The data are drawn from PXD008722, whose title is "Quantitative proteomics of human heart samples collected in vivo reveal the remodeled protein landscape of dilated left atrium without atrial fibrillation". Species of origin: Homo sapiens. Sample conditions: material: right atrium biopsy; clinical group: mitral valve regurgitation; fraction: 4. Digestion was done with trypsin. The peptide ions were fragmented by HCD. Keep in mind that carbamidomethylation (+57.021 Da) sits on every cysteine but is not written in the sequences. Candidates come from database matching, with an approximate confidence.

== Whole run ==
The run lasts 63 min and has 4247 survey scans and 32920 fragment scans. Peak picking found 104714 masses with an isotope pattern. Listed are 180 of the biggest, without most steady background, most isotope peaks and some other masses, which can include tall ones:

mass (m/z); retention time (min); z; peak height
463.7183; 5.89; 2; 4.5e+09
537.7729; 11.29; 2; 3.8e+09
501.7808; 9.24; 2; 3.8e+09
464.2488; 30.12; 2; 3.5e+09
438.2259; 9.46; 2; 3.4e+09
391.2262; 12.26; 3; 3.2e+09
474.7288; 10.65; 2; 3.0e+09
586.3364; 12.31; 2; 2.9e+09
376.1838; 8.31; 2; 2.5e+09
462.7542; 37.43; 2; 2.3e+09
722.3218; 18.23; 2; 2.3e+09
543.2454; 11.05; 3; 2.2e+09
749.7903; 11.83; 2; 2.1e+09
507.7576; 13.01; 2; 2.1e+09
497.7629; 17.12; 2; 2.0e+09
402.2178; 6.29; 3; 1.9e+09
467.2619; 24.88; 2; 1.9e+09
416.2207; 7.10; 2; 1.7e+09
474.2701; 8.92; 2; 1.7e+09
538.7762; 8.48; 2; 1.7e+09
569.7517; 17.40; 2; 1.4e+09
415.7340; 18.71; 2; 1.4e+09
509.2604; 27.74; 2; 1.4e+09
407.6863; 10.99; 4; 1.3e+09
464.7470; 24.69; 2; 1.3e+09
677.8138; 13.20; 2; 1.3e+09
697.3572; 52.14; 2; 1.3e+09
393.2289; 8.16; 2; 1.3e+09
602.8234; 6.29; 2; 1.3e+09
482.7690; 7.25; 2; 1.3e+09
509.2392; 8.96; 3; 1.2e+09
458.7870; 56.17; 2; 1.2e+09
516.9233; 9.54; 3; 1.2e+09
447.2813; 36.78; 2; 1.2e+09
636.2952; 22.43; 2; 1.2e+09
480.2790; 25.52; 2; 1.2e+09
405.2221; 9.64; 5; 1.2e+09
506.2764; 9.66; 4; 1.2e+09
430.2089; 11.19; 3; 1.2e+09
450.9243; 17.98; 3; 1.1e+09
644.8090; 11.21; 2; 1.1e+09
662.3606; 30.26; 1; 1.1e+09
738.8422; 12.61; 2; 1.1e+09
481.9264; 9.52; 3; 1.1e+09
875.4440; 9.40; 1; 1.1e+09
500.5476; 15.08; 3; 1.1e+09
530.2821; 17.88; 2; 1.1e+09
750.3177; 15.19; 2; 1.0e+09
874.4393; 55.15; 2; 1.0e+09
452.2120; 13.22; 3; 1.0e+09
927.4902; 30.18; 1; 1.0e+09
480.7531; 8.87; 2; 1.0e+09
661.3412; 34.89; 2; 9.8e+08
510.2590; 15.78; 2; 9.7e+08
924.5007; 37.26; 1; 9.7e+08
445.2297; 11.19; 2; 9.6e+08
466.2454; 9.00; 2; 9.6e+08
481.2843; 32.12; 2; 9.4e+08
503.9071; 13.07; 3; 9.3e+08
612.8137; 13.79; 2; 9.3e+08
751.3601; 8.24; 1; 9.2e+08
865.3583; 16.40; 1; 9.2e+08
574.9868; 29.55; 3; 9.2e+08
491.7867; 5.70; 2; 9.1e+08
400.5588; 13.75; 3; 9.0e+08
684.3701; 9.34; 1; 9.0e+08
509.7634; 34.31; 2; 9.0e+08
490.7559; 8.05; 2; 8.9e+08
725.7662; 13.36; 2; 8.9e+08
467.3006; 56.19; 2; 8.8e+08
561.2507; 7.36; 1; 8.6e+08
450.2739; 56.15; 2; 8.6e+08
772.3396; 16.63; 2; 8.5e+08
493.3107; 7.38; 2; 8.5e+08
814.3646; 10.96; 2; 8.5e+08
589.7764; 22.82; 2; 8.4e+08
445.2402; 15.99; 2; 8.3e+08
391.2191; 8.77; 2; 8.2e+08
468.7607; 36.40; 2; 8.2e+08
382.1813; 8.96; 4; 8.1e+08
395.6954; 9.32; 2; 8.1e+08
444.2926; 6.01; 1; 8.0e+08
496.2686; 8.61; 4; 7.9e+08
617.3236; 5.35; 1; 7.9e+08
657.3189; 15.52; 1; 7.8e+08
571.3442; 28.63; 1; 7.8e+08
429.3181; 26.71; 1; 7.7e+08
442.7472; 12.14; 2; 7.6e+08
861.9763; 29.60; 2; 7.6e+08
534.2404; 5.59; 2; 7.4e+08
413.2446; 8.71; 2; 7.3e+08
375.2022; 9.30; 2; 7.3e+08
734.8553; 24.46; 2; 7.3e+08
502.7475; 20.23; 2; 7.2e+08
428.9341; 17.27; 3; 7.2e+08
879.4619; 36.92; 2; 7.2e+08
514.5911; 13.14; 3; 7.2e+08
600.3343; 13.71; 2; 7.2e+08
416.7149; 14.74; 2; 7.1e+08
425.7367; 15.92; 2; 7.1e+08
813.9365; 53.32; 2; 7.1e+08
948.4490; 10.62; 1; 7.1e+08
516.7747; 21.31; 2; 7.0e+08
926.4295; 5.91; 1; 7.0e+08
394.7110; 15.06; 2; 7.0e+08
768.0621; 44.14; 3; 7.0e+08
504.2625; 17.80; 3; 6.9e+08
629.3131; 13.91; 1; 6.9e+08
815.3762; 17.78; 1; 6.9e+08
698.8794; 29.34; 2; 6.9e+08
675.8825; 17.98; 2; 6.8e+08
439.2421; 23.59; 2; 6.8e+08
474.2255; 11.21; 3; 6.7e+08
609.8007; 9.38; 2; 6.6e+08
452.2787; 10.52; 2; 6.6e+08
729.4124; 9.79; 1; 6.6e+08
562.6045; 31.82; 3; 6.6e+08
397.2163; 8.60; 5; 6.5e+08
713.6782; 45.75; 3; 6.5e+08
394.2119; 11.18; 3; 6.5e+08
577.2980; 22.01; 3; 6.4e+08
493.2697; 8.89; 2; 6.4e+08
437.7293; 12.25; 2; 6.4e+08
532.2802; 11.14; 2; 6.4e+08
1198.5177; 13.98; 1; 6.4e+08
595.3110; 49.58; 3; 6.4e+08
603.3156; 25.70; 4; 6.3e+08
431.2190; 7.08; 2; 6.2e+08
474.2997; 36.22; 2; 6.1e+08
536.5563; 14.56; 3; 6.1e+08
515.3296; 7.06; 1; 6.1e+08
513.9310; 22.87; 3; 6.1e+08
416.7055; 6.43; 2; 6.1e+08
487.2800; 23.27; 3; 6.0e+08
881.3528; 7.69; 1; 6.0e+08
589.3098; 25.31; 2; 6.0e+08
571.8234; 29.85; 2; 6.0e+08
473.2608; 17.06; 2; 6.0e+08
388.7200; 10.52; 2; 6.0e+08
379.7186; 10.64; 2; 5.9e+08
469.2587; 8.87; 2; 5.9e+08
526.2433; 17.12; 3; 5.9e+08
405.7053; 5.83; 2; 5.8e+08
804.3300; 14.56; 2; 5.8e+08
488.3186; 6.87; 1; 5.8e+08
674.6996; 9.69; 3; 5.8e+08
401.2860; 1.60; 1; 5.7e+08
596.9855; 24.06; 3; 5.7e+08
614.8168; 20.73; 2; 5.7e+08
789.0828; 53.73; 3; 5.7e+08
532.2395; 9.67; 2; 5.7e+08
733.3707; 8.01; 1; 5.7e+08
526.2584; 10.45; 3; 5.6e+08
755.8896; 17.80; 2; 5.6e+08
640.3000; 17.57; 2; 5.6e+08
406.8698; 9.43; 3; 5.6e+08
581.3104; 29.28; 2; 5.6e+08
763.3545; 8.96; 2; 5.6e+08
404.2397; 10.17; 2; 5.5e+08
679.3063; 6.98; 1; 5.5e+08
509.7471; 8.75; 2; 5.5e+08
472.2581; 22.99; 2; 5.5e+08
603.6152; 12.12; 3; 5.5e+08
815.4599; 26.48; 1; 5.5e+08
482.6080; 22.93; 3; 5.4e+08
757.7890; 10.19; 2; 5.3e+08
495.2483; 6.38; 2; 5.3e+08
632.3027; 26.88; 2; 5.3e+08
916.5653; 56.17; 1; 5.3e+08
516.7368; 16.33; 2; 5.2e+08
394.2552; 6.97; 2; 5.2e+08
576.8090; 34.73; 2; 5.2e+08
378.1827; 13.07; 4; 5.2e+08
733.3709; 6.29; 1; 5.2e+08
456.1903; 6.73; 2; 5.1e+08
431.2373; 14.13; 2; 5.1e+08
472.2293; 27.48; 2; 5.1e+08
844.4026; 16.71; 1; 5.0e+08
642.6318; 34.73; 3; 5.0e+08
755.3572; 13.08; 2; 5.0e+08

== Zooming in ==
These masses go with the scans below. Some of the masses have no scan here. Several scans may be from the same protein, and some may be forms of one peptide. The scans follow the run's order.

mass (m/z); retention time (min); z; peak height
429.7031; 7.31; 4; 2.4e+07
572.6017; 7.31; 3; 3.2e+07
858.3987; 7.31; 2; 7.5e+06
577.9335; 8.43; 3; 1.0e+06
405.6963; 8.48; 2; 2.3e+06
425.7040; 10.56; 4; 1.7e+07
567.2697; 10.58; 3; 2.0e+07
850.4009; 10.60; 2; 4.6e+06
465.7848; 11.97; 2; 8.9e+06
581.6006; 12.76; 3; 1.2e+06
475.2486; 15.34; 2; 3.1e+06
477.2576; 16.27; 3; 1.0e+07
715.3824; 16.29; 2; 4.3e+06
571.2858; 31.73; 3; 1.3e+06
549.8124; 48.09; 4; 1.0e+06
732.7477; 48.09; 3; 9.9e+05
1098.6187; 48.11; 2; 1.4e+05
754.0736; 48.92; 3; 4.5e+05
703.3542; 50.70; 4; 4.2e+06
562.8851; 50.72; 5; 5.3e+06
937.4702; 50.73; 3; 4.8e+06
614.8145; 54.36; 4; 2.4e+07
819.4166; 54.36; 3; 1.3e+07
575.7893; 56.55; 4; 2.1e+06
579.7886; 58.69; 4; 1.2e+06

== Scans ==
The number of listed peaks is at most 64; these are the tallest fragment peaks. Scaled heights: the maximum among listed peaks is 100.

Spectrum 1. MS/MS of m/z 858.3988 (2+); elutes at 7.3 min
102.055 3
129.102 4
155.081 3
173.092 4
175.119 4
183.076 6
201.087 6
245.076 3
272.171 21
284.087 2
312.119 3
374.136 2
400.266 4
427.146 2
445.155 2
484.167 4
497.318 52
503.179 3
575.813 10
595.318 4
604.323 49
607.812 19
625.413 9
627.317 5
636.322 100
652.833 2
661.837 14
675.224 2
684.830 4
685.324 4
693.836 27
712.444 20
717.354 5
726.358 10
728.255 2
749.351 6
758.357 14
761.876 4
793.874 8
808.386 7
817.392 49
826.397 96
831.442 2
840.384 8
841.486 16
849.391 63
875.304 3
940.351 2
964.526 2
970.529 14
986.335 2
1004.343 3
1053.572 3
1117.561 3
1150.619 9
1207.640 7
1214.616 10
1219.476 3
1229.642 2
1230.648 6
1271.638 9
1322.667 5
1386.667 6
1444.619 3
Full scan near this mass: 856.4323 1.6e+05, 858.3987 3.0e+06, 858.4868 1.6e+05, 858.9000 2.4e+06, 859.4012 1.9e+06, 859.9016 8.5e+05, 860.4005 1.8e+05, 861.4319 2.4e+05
First choice: EAEDGPM[Oxidation]EESKPKPR
Estimated confidence: high, 99%
Competing matches: none in contention
Peak identities:
175.119 → y1
272.171 → y2
400.266 → y3
497.318 → y4
625.413 → y5
712.444 → y6
841.486 → y7
970.529 → y8
1117.561 → y9
1214.616 → y10
607.812 → y10^2+
1271.638 → y11
636.322 → y11^2+
1386.667 → y12
693.836 → y12^2+
758.357 → y13^2+
793.874 → y14^2+
201.087 → b2
445.155 → b4
875.304 → b8
1004.343 → b9
1219.476 → b11
1444.619 → b13
1053.572 → y9-64
1150.619 → y10-64
575.813 → y10-64^2+
1207.640 → y11-64
604.323 → y11-64^2+
627.317 → y11-18^2+
1322.667 → y12-64
661.837 → y12-64^2+
684.830 → y12-18^2+
685.324 → y12-17^2+
726.358 → y13-64^2+
749.351 → y13-18^2+
761.876 → y14-64^2+
183.076 → b2-18
312.119 → b3-18
427.146 → b4-18
484.167 → b5-18
728.255 → b7-18
940.351 → b9-64
986.335 → b9-18
102.055 → a1
173.092 → a2
826.397 → precursor-64^2+
849.391 → precursor-18^2+
155.081 → int. GP
245.076 → int. ED
374.136 → int. PM[Oxidation]E
503.179 → int. PM[Oxidation]EE

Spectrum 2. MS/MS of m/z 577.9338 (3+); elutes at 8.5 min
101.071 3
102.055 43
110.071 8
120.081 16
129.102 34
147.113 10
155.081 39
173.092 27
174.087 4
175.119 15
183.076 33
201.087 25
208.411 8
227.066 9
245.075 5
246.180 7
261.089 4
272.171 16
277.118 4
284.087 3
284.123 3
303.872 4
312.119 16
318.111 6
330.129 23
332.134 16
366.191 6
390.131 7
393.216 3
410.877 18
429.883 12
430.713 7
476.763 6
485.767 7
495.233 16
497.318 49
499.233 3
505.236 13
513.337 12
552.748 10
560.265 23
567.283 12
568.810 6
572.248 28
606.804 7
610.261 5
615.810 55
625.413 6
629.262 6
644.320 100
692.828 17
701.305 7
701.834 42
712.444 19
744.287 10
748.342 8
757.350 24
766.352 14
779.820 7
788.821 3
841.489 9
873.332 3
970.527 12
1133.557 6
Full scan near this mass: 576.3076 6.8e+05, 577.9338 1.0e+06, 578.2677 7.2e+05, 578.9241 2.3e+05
Against scan 1, the neutral mass is about 16.00 Da heavier. The peaks in common include scan 1's b2, y1, y2, y4, y5, y6, y7 and y8. Shifted by that mass, divided by the ion's charge: that scan's y9 to 1133.557, y10^2+ to 615.810, y11^2+ to 644.320, y12^2+ to 701.834, y13^2+ to 766.352.
First choice: EAEDGPM[Dioxidation]EESKPKPR
Estimated confidence: fairly high, 90%
Competing matches: none in contention
Peak identities:
175.119 → y1
272.171 → y2
497.318 → y4
625.413 → y5
712.444 → y6
841.489 → y7
970.527 → y8
485.767 → y8^2+
1133.557 → y9
567.283 → y9^2+
615.810 → y10^2+
644.320 → y11^2+
701.834 → y12^2+
766.352 → y13^2+
201.087 → b2
330.129 → b3
476.763 → y8-18^2+
606.804 → y10-18^2+
692.828 → y12-18^2+
757.350 → y13-18^2+
183.076 → b2-18
312.119 → b3-18
102.055 → a1
173.092 → a2
155.081 → int. GP
227.066 → int. ED-18
245.075 → int. ED
261.089 → int. PM[Dioxidation]
318.111 → int. GPM[Dioxidation]
390.131 → int. PM[Dioxidation]E

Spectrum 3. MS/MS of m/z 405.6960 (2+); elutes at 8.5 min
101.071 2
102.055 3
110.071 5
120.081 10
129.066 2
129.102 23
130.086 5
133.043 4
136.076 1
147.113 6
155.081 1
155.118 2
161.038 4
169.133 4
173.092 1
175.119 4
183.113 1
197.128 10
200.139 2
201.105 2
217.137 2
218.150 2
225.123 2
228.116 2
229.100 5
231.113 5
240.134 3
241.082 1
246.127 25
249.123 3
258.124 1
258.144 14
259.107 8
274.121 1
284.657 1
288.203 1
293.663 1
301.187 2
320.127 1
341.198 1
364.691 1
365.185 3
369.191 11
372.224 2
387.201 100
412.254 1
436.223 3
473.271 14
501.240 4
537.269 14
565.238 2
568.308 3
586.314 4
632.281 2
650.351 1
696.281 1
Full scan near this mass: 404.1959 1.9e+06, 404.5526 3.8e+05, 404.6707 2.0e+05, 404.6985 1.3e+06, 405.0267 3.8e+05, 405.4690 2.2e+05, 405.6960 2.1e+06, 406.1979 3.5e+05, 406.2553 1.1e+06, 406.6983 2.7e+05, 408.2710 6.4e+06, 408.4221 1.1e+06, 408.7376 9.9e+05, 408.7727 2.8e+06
First choice: CITAM[Oxidation]AK
Estimated confidence: high, 99%
Competing matches: none in contention
Peak identities:
147.113 → y1
218.150 → y2
365.185 → y3
436.223 → y4
537.269 → y5
650.351 → y6
274.121 → b2
129.102 → y1-18
130.086 → y1-17
200.139 → y2-18
301.187 → y3-64
372.224 → y4-64
473.271 → y5-64
133.043 → a1
246.127 → a2

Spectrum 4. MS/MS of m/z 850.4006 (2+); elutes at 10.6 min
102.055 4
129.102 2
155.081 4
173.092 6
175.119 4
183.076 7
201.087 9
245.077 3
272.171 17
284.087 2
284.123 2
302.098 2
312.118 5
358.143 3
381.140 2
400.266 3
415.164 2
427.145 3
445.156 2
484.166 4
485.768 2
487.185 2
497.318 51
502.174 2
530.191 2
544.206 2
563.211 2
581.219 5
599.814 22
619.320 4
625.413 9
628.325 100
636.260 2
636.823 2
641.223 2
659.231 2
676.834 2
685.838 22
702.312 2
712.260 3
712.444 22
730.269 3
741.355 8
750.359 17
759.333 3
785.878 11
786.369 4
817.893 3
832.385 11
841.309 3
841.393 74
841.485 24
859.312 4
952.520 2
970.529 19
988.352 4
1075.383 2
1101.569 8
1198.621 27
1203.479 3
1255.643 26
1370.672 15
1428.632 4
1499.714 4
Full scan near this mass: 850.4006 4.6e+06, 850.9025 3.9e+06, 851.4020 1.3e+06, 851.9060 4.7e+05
Compared with scan 1, this peptide measures about 16.00 Da lighter. Shared peaks include scan 1's y1, y2, y3, y4, y5, y6, y7 and y8. Moved by the same mass: scan 1's b8 to 859.312, b9 to 988.352, b11 to 1203.479, b13 to 1428.632, y9 to 1101.569.
First choice: EAEDGPMEESKPKPR
Estimated confidence: high, 99%
Competing matches: none in contention
Peak identities:
175.119 → y1
272.171 → y2
400.266 → y3
497.318 → y4
625.413 → y5
712.444 → y6
841.485 → y7
970.529 → y8
485.768 → y8^2+
1101.569 → y9
1198.621 → y10
599.814 → y10^2+
1255.643 → y11
628.325 → y11^2+
1370.672 → y12
685.838 → y12^2+
1499.714 → y13
750.359 → y13^2+
785.878 → y14^2+
201.087 → b2
445.156 → b4
502.174 → b5
730.269 → b7
859.312 → b8
988.352 → b9
1075.383 → b10
1203.479 → b11
1428.632 → b13
952.520 → y8-18
619.320 → y11-18^2+
676.834 → y12-18^2+
741.355 → y13-18^2+
183.076 → b2-18
312.118 → b3-18
427.145 → b4-18
484.166 → b5-18
581.219 → b6-18
712.260 → b7-18
841.309 → b8-18
102.055 → a1
173.092 → a2
841.393 → precursor-18^2+
155.081 → int. GP
245.077 → int. ED
284.087 → int. EDG-18
302.098 → int. EDG
358.143 → int. PME
415.164 → int. GPME
487.185 → int. PMEE
702.312 → int. PMEESK

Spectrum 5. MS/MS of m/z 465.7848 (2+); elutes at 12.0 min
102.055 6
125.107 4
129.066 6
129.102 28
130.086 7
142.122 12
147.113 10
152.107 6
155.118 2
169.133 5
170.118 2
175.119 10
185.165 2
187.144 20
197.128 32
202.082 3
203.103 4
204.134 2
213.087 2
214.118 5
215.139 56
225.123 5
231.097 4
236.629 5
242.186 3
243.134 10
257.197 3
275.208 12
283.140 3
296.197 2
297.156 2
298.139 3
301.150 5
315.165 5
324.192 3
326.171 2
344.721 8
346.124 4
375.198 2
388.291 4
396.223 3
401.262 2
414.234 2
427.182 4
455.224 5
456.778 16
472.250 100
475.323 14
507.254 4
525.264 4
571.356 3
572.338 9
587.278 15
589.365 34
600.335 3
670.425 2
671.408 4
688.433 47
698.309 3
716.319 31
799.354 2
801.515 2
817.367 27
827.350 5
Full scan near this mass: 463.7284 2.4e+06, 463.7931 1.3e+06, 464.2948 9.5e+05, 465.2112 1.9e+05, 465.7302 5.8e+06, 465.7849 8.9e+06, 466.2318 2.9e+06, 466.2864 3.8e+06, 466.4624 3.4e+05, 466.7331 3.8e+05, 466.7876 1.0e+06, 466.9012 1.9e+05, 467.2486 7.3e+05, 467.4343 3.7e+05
First choice: EIVNSLKK
Estimated confidence: high, 99%
Competing matches: none in contention
Peak identities:
147.113 → y1
275.208 → y2
388.291 → y3
475.323 → y4
589.365 → y5
688.433 → y6
344.721 → y6^2+
801.515 → y7
401.262 → y7^2+
243.134 → b2
129.102 → y1-18
130.086 → y1-17
257.197 → y2-18
571.356 → y5-18
572.338 → y5-17
670.425 → y6-18
671.408 → y6-17
225.123 → b2-18
324.192 → b3-18
525.264 → b5-18
102.055 → a1
215.139 → a2
456.778 → precursor-18^2+
283.140 → int. VNS-18
297.156 → int. NSL-18
301.150 → int. VNS
315.165 → int. NSL
414.234 → int. IVNS

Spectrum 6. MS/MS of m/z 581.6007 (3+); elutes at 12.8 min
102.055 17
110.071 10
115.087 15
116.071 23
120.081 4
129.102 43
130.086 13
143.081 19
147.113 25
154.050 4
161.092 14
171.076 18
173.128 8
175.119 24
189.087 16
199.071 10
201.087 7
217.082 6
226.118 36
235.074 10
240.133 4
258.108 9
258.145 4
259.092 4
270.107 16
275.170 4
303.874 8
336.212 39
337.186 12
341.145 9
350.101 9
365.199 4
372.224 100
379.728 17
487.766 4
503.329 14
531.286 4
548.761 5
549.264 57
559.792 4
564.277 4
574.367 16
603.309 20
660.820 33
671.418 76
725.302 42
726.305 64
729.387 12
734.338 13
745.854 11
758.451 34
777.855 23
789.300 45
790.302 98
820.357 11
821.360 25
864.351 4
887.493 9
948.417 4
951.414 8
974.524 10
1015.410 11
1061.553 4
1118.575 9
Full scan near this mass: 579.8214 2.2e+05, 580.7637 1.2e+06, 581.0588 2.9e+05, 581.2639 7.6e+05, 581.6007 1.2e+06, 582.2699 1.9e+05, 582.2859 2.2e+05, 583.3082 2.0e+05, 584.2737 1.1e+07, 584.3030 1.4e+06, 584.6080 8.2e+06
First choice: STSM[Oxidation]DSGSSESPASLKR
Estimated confidence: high, 99%
Competing matches: none in contention
Peak identities:
175.119 → y1
503.329 → y4
574.367 → y5
671.418 → y6
336.212 → y6^2+
758.451 → y7
379.728 → y7^2+
887.493 → y8
974.524 → y9
487.766 → y9^2+
1061.553 → y10
531.286 → y10^2+
1118.575 → y11
559.792 → y11^2+
603.309 → y12^2+
660.820 → y13^2+
734.338 → y14^2+
777.855 → y15^2+
189.087 → b2
745.854 → y15-64^2+
171.076 → b2-18
258.108 → b3-18
161.092 → a2
350.101 → int. SM[Oxidation]D
102.055 → imm E

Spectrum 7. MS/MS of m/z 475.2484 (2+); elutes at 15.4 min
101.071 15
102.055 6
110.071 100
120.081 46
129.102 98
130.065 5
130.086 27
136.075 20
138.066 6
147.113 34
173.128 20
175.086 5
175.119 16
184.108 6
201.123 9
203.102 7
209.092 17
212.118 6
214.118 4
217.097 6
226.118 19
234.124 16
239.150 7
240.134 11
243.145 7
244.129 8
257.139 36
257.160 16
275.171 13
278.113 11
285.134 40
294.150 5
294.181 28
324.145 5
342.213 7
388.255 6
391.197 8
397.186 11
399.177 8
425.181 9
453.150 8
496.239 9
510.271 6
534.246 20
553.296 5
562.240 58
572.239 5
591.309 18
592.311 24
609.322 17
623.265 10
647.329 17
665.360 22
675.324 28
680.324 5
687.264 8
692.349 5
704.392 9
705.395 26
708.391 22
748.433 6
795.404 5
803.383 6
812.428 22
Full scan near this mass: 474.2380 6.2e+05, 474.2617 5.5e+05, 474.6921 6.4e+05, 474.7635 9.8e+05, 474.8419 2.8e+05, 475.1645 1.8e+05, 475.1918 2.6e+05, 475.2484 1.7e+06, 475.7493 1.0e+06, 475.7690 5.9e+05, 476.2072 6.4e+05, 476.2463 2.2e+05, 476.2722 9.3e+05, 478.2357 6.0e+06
First choice: HFGGYIQK
Estimated confidence: high, 99%
Competing matches: none in contention
Peak identities:
147.113 → y1
275.171 → y2
388.255 → y3
665.360 → y6
812.428 → y7
285.134 → b2
399.177 → b4
562.240 → b5
675.324 → b6
803.383 → b7
129.102 → y1-18
130.086 → y1-17
257.160 → y2-18
591.309 → y5-17
795.404 → y7-17
324.145 → b3-18
257.139 → a2
534.246 → a5
647.329 → a6
278.113 → int. GGY
391.197 → int. GGYI
425.181 → int. FGGY
101.071 → imm Q
110.071 → imm H
120.081 → imm F
136.075 → imm Y

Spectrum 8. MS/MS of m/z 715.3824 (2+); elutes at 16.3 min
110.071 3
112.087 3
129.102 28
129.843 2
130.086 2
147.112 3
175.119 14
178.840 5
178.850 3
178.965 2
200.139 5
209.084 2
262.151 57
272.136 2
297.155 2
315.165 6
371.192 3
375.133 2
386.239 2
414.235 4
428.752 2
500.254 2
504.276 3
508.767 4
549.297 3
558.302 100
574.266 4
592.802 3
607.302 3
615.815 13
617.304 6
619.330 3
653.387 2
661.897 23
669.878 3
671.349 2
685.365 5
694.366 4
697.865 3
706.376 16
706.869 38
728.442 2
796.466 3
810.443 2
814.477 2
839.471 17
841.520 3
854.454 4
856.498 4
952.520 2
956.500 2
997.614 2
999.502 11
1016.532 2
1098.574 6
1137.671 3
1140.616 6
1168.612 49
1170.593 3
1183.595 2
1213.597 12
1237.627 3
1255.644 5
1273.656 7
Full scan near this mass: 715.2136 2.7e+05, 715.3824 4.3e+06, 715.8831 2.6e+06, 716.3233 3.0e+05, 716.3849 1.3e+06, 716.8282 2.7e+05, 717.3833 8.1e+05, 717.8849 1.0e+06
First choice: AKDVCPVRLESR
Estimated confidence: high, 99%
Competing matches: none in contention
Peak identities:
175.119 → y1
262.151 → y2
504.276 → y4
856.498 → y7
428.752 → y7^2+
1016.532 → y8
508.767 → y8^2+
558.302 → y9^2+
615.815 → y10^2+
200.139 → b2
315.165 → b3
414.235 → b4
574.266 → b5
1168.612 → b10
1255.644 → b11
839.471 → y7-17
999.502 → y8-17
500.254 → y8-17^2+
1098.574 → y9-17
549.297 → y9-18^2+
1213.597 → y10-17
607.302 → y10-17^2+
671.349 → y11-17^2+
297.155 → b3-18
1237.627 → b11-18
386.239 → a4
1140.616 → a10
706.376 → precursor-18^2+
706.869 → precursor-17^2+
375.133 → int. DVC
112.087 → imm R-17

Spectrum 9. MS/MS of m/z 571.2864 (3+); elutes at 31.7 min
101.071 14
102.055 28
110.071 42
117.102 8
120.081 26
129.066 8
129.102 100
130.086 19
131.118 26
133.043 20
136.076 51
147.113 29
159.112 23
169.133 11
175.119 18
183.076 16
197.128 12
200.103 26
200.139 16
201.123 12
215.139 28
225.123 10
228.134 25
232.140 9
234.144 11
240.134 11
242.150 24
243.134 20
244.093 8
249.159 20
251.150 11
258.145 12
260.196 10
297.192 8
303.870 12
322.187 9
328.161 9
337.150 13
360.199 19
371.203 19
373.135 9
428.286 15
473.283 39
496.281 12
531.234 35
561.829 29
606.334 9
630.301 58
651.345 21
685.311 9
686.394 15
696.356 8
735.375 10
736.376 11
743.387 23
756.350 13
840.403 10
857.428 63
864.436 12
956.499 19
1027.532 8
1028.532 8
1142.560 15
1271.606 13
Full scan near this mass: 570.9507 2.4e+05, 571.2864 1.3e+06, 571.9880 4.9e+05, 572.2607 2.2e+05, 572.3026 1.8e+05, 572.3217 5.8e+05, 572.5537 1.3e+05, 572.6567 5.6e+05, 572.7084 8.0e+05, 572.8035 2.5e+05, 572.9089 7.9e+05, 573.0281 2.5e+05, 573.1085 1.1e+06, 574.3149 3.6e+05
First choice: LQAQQ[Deamidated]DAVNIVCHSK
Estimated confidence: medium, 75%
Competing matches: LQAQ[Deamidated]QDAVNIVCHSK (very low, 15%); LQ[Deamidated]AQQDAVNIVCHSK (very low, 5%)
Localization is not certain.
Peak identities for the first candidate:
147.113 → y1
234.144 → y2
371.203 → y3
531.234 → y4
630.301 → y5
743.387 → y6
857.428 → y7
956.499 → y8
1027.532 → y9
1142.560 → y10
1271.606 → y11
242.150 → b2
685.311 → b6
756.350 → b7
129.102 → y1-18
130.086 → y1-17
840.403 → y7-17
225.123 → b2-17
328.161 → int. QAQ
373.135 → int. QQ[Deamidated]D
101.071 → imm Q
110.071 → imm H
133.043 → imm C(cam)
1028.532 → y9 13C

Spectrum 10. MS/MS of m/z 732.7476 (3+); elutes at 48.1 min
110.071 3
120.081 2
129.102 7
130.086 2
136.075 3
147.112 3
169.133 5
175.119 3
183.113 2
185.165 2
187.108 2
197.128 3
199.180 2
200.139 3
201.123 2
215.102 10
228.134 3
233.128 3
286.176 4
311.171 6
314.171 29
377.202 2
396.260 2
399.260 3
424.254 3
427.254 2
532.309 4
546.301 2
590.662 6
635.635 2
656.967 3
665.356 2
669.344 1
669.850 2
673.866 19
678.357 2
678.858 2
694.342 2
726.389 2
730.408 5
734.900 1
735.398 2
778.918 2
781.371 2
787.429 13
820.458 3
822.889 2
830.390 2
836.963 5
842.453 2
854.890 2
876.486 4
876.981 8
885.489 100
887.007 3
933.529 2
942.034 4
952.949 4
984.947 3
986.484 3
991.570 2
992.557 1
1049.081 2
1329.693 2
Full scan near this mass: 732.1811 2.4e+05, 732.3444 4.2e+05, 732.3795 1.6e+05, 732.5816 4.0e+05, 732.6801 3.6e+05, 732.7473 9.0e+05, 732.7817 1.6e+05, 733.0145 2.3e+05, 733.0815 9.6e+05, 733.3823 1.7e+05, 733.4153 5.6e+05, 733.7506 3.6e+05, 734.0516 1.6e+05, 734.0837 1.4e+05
First choice: VDVIPVNLPGEHGQRLPISR
Estimated confidence: high, 99%
Competing matches: none in contention
Peak identities:
175.119 → y1
532.309 → y9^2+
673.866 → y12^2+
730.408 → y13^2+
787.429 → y14^2+
836.963 → y15^2+
885.489 → y16^2+
942.034 → y17^2+
991.570 → y18^2+
1049.081 → y19^2+
215.102 → b2
314.171 → b3
427.254 → b4
228.134 → y4-17^2+
1329.693 → y12-17
665.356 → y12-17^2+
778.918 → y14-17^2+
876.486 → y16-18^2+
876.981 → y16-17^2+
187.108 → a2
286.176 → a3
399.260 → a4
169.133 → int. PV-28
183.113 → int. IS-18
197.128 → int. PV
201.123 → int. IS
311.171 → int. PVN
424.254 → int. IPVN
110.071 → imm H

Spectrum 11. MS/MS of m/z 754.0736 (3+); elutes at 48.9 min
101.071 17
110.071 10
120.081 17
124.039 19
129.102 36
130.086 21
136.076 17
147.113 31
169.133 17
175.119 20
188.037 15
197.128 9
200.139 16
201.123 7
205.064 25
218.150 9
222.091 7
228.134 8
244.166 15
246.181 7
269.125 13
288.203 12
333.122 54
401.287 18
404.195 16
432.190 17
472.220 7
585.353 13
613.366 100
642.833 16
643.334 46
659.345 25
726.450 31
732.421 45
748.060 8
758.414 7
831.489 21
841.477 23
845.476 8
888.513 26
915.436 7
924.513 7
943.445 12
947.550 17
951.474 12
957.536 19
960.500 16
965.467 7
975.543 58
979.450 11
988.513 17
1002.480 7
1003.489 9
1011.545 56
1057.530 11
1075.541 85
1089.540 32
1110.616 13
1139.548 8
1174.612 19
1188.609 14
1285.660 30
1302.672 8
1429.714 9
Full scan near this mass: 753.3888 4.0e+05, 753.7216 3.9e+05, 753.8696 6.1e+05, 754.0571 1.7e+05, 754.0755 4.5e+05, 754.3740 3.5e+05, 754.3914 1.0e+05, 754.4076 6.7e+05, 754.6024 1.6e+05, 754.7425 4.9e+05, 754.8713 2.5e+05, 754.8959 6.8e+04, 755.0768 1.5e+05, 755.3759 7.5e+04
First choice: MRIIAFVGSPVEDNEKDLVK
Estimated confidence: high, 99%
Competing matches: none in contention
Peak identities:
147.113 → y1
246.181 → y2
845.476 → y7
960.500 → y8
1089.540 → y9
1188.609 → y10
1285.660 → y11
643.334 → y11^2+
1429.714 → y13
585.353 → b5
732.421 → b6
831.489 → b7
888.513 → b8
975.543 → b9
951.474 → b17^2+
129.102 → y1-18
130.086 → y1-17
957.536 → b9-18
947.550 → a9
748.060 → precursor-18^3+
120.081 → imm F
Probably co-isolated: GM[Oxidation]QVSM[Oxidation]DIPDILR (2+), giving y1 175.119, b2 205.064, y2 288.203, b3 333.122, y3 401.287, b4 432.190, y5 613.366, y6 726.450, y7 841.477, y8 988.513, y9 1075.541, y10 1174.612, y11 1302.672

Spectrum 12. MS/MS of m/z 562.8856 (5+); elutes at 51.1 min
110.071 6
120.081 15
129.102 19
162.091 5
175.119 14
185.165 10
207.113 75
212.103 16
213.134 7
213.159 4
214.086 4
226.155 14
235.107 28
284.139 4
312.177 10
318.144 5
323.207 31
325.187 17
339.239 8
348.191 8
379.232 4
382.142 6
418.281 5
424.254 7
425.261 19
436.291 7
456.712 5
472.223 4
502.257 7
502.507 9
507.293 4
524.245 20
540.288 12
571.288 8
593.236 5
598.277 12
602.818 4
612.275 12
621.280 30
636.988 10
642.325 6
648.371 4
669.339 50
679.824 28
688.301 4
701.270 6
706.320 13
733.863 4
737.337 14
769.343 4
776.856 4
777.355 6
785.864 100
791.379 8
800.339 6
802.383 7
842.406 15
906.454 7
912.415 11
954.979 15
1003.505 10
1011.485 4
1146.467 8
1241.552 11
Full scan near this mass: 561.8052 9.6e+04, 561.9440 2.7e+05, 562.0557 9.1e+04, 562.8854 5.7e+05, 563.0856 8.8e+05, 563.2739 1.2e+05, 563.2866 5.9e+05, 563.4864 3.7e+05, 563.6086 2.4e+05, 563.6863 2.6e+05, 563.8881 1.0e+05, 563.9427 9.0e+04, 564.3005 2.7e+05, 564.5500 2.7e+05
First choice: SFM[Oxidation]PNLVPPKIPDGERVDFDDIHR
Estimated confidence: high, 99%
Competing matches: none in contention
Peak identities:
175.119 → y1
312.177 → y2
425.261 → y3
213.134 → y3^2+
540.288 → y4
802.383 → y6
679.824 → y11^2+
737.337 → y12^2+
785.864 → y13^2+
524.245 → y13^3+
842.406 → y14^2+
906.454 → y15^2+
954.979 → y16^2+
636.988 → y16^3+
1003.505 → y17^2+
669.339 → y17^3+
235.107 → b2
382.142 → b3
593.236 → b5
706.320 → b6
776.856 → y13-18^2+
777.355 → y13-17^2+
318.144 → b3-64
642.325 → b6-64
207.113 → a2
185.165 → int. LV-28
212.103 → int. PN
213.159 → int. LV
226.155 → int. PK
323.207 → int. PPK
325.187 → int. PNL
339.239 → int. PKI
424.254 → int. PNLV
436.291 → int. PPKI
472.223 → int. M[Oxidation]PNL
648.371 → int. PPKIPD
110.071 → imm H
120.081 → imm F

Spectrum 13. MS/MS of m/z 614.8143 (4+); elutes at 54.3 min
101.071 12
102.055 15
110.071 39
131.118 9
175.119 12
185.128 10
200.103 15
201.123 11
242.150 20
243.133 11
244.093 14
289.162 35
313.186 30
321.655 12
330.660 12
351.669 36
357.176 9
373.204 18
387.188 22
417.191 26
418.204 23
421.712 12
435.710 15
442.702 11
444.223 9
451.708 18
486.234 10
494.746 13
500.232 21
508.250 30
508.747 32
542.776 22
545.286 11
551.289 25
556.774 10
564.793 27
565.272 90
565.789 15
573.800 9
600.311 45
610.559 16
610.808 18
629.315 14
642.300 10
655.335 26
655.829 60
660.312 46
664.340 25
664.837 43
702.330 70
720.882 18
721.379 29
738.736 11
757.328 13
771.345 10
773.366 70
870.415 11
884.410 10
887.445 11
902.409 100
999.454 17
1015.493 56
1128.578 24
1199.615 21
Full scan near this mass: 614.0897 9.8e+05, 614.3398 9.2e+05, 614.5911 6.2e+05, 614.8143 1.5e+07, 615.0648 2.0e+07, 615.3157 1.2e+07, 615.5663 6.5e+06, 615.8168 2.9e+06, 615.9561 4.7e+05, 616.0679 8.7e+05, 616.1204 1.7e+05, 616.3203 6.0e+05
First choice: RMEKDLNELQALIEAHFENR
Estimated confidence: high, 99%
Competing matches: none in contention
Peak identities:
175.119 → y1
289.162 → y2
418.204 → y3
565.272 → y4
702.330 → y5
351.669 → y5^2+
773.366 → y6
387.188 → y6^2+
902.409 → y7
451.708 → y7^2+
1015.493 → y8
508.250 → y8^2+
1128.578 → y9
564.793 → y9^2+
1199.615 → y10
600.311 → y10^2+
664.340 → y11^2+
720.882 → y12^2+
417.191 → b3
545.286 → b4
660.312 → b5
330.660 → b5^2+
887.445 → b7
444.223 → b7^2+
508.747 → b8^2+
629.315 → b10^2+
664.837 → b11^2+
721.379 → b12^2+
442.702 → y7-18^2+
655.335 → y11-18^2+
642.300 → b5-18
321.655 → b5-18^2+
870.415 → b7-17
435.710 → b7-17^2+
999.454 → b8-17
500.232 → b8-17^2+
556.774 → b9-17^2+
655.829 → b11-18^2+
610.559 → precursor-17^4+
185.128 → int. AL
200.103 → int. QA
242.150 → int. LQ
243.133 → int. EL
244.093 → int. NE
313.186 → int. LQA
357.176 → int. LNE
101.071 → imm Q
102.055 → imm E
110.071 → imm H
610.808 → precursor-17^4+ 13C

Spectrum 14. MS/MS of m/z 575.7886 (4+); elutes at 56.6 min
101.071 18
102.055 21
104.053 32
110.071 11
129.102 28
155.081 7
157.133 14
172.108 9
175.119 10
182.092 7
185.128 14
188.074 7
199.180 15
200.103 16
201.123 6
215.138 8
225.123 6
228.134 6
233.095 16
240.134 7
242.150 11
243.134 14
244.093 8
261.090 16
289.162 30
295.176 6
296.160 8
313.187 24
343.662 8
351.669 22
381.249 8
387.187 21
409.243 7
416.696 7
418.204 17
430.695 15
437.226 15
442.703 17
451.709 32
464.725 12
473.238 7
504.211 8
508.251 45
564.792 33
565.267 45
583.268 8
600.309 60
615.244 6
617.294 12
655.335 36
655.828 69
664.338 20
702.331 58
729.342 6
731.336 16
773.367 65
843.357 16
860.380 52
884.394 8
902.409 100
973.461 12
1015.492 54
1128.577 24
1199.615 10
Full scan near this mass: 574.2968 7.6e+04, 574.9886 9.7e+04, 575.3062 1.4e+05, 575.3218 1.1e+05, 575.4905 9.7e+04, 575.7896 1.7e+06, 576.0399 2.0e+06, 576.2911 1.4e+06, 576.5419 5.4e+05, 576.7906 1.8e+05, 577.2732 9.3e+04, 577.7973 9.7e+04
Compared with scan 13, the neutral mass is about 156.10 Da lighter. Shared peaks include that scan's y7^2+, y8, y8^2+, y9, y9^2+, y10, y10^2+ and y11^2+. Shifted by that mass, divided by the ion's charge: that scan's b3 to 261.090 (b2 here), b5 to 504.211 (b4 here), b7 to 731.336 (b6 here), b8^2+ to 430.695 (b7^2+ here).
First choice: MEKDLNELQALIEAHFENR
Estimated confidence: high, 99%
Competing matches: none in contention
Peak identities:
175.119 → y1
289.162 → y2
418.204 → y3
565.267 → y4
702.331 → y5
351.669 → y5^2+
773.367 → y6
387.187 → y6^2+
902.409 → y7
451.709 → y7^2+
1015.492 → y8
508.251 → y8^2+
1128.577 → y9
564.792 → y9^2+
1199.615 → y10
600.309 → y10^2+
664.338 → y11^2+
261.090 → b2
504.211 → b4
617.294 → b5
731.336 → b6
860.380 → b7
430.695 → b7^2+
973.461 → b8
884.394 → y7-18
442.703 → y7-18^2+
655.335 → y11-18^2+
655.828 → y11-17^2+
244.093 → b4-17^2+
843.357 → b7-17
233.095 → a2
157.133 → int. AL-28
172.108 → int. QA-28
185.128 → int. AL
200.103 → int. QA
215.138 → int. EL-28
225.123 → int. EL-18
228.134 → int. LN
242.150 → int. LQ
243.134 → int. EL
313.187 → int. LQA
101.071 → imm Q
102.055 → imm E
104.053 → imm M
110.071 → imm H

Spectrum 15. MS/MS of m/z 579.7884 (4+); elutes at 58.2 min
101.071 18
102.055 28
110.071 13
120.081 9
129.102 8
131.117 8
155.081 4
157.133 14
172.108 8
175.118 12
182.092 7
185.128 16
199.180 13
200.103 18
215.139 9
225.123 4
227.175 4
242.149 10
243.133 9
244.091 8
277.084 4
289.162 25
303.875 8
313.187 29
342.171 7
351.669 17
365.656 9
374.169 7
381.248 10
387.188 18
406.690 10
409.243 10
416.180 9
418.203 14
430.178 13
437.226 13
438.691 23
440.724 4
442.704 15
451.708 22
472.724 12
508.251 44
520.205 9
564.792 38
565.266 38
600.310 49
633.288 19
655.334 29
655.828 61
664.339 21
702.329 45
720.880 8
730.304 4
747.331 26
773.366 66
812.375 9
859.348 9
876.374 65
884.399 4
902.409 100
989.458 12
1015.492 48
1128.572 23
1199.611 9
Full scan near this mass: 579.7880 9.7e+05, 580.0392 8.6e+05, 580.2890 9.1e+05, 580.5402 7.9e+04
Relative to scan 14, this peptide measures about 16.00 Da heavier. Recurring here: scan 14's y7^2+, y8, y8^2+, y9, y9^2+, y10, y10^2+ and y11^2+. Shifted by that mass: that scan's b2 to 277.084, b4 to 520.205, b5 to 633.288, b6 to 747.331, b7 to 876.374.
First choice: M[Oxidation]EKDLNELQALIEAHFENR
Estimated confidence: high, 99%
Competing matches: none in contention
Peak identities:
175.118 → y1
289.162 → y2
418.203 → y3
565.266 → y4
702.329 → y5
351.669 → y5^2+
773.366 → y6
387.188 → y6^2+
902.409 → y7
451.708 → y7^2+
1015.492 → y8
508.251 → y8^2+
1128.572 → y9
564.792 → y9^2+
1199.611 → y10
600.310 → y10^2+
664.339 → y11^2+
720.880 → y12^2+
277.084 → b2
520.205 → b4
633.288 → b5
747.331 → b6
374.169 → b6^2+
876.374 → b7
438.691 → b7^2+
989.458 → b8
884.399 → y7-18
442.704 → y7-18^2+
655.334 → y11-18^2+
655.828 → y11-17^2+
730.304 → b6-17
365.656 → b6-17^2+
812.375 → b7-64
859.348 → b7-17
430.178 → b7-17^2+
157.133 → int. AL-28
172.108 → int. QA-28
185.128 → int. AL
199.180 → int. LI-28
200.103 → int. QA
215.139 → int. EL-28
225.123 → int. EL-18
227.175 → int. LI
242.149 → int. LQ
243.133 → int. EL
244.091 → int. NE
313.187 → int. LQA
101.071 → imm Q
102.055 → imm E
110.071 → imm H
120.081 → imm F

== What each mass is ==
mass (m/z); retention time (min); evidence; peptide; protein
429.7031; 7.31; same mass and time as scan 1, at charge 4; EAEDGPM[Oxidation]EESKPKPR; TNNT2
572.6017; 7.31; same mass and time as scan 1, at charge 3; EAEDGPM[Oxidation]EESKPKPR; TNNT2
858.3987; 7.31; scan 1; EAEDGPM[Oxidation]EESKPKPR; TNNT2
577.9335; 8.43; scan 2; EAEDGPM[Dioxidation]EESKPKPR; TNNT2
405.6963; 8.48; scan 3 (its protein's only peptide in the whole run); CITAM[Oxidation]AK; PXN (rests on one peptide)
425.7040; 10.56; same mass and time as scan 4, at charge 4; EAEDGPMEESKPKPR; TNNT2
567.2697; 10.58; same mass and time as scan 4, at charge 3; EAEDGPMEESKPKPR; TNNT2
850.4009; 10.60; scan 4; EAEDGPMEESKPKPR; TNNT2
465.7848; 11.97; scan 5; EIVNSLKK; FGL2
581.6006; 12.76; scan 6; STSM[Oxidation]DSGSSESPASLKR; ITSN1
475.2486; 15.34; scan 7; HFGGYIQK; TNNT2
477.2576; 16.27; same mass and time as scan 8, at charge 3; AKDVCPVRLESR; FGL2
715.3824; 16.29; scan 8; AKDVCPVRLESR; FGL2
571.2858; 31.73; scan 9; LQAQQ[Deamidated]DAVNIVCHSK (site uncertain); PSMD4
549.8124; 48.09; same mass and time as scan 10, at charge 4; VDVIPVNLPGEHGQRLPISR; FN1
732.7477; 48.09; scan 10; VDVIPVNLPGEHGQRLPISR; FN1
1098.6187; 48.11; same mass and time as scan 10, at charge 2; VDVIPVNLPGEHGQRLPISR; FN1
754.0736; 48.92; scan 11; MRIIAFVGSPVEDNEKDLVK; PSMD4
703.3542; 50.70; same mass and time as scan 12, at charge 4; SFM[Oxidation]PNLVPPKIPDGERVDFDDIHR; TNNT2
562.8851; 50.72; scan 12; SFM[Oxidation]PNLVPPKIPDGERVDFDDIHR; TNNT2
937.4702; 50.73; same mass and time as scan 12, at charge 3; SFM[Oxidation]PNLVPPKIPDGERVDFDDIHR; TNNT2
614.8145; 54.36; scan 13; RMEKDLNELQALIEAHFENR; TNNT2
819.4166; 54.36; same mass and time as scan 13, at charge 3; RMEKDLNELQALIEAHFENR; TNNT2
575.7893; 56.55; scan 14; MEKDLNELQALIEAHFENR; TNNT2
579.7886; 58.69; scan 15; M[Oxidation]EKDLNELQALIEAHFENR; TNNT2

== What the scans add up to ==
- Scans 1, 2, 4, 7, 12, 13, 14 and 15: 5 peptides of Troponin T, cardiac muscle (TNNT2, P45379). These scans cover residues 64-102, 104-123 and 193-200 of its 298 residues.
- Scans 5 and 8: 2 peptides of Fibroleukin (FGL2, Q14314). These scans cover residues 35-46 and 87-94 of its 439 residues.
- Scans 9 and 11: 2 peptides of 26S proteasome non-ATPase regulatory subunit 4 (PSMD4, P55036). These scans cover residues 26-40 and 107-126 of its 377 residues.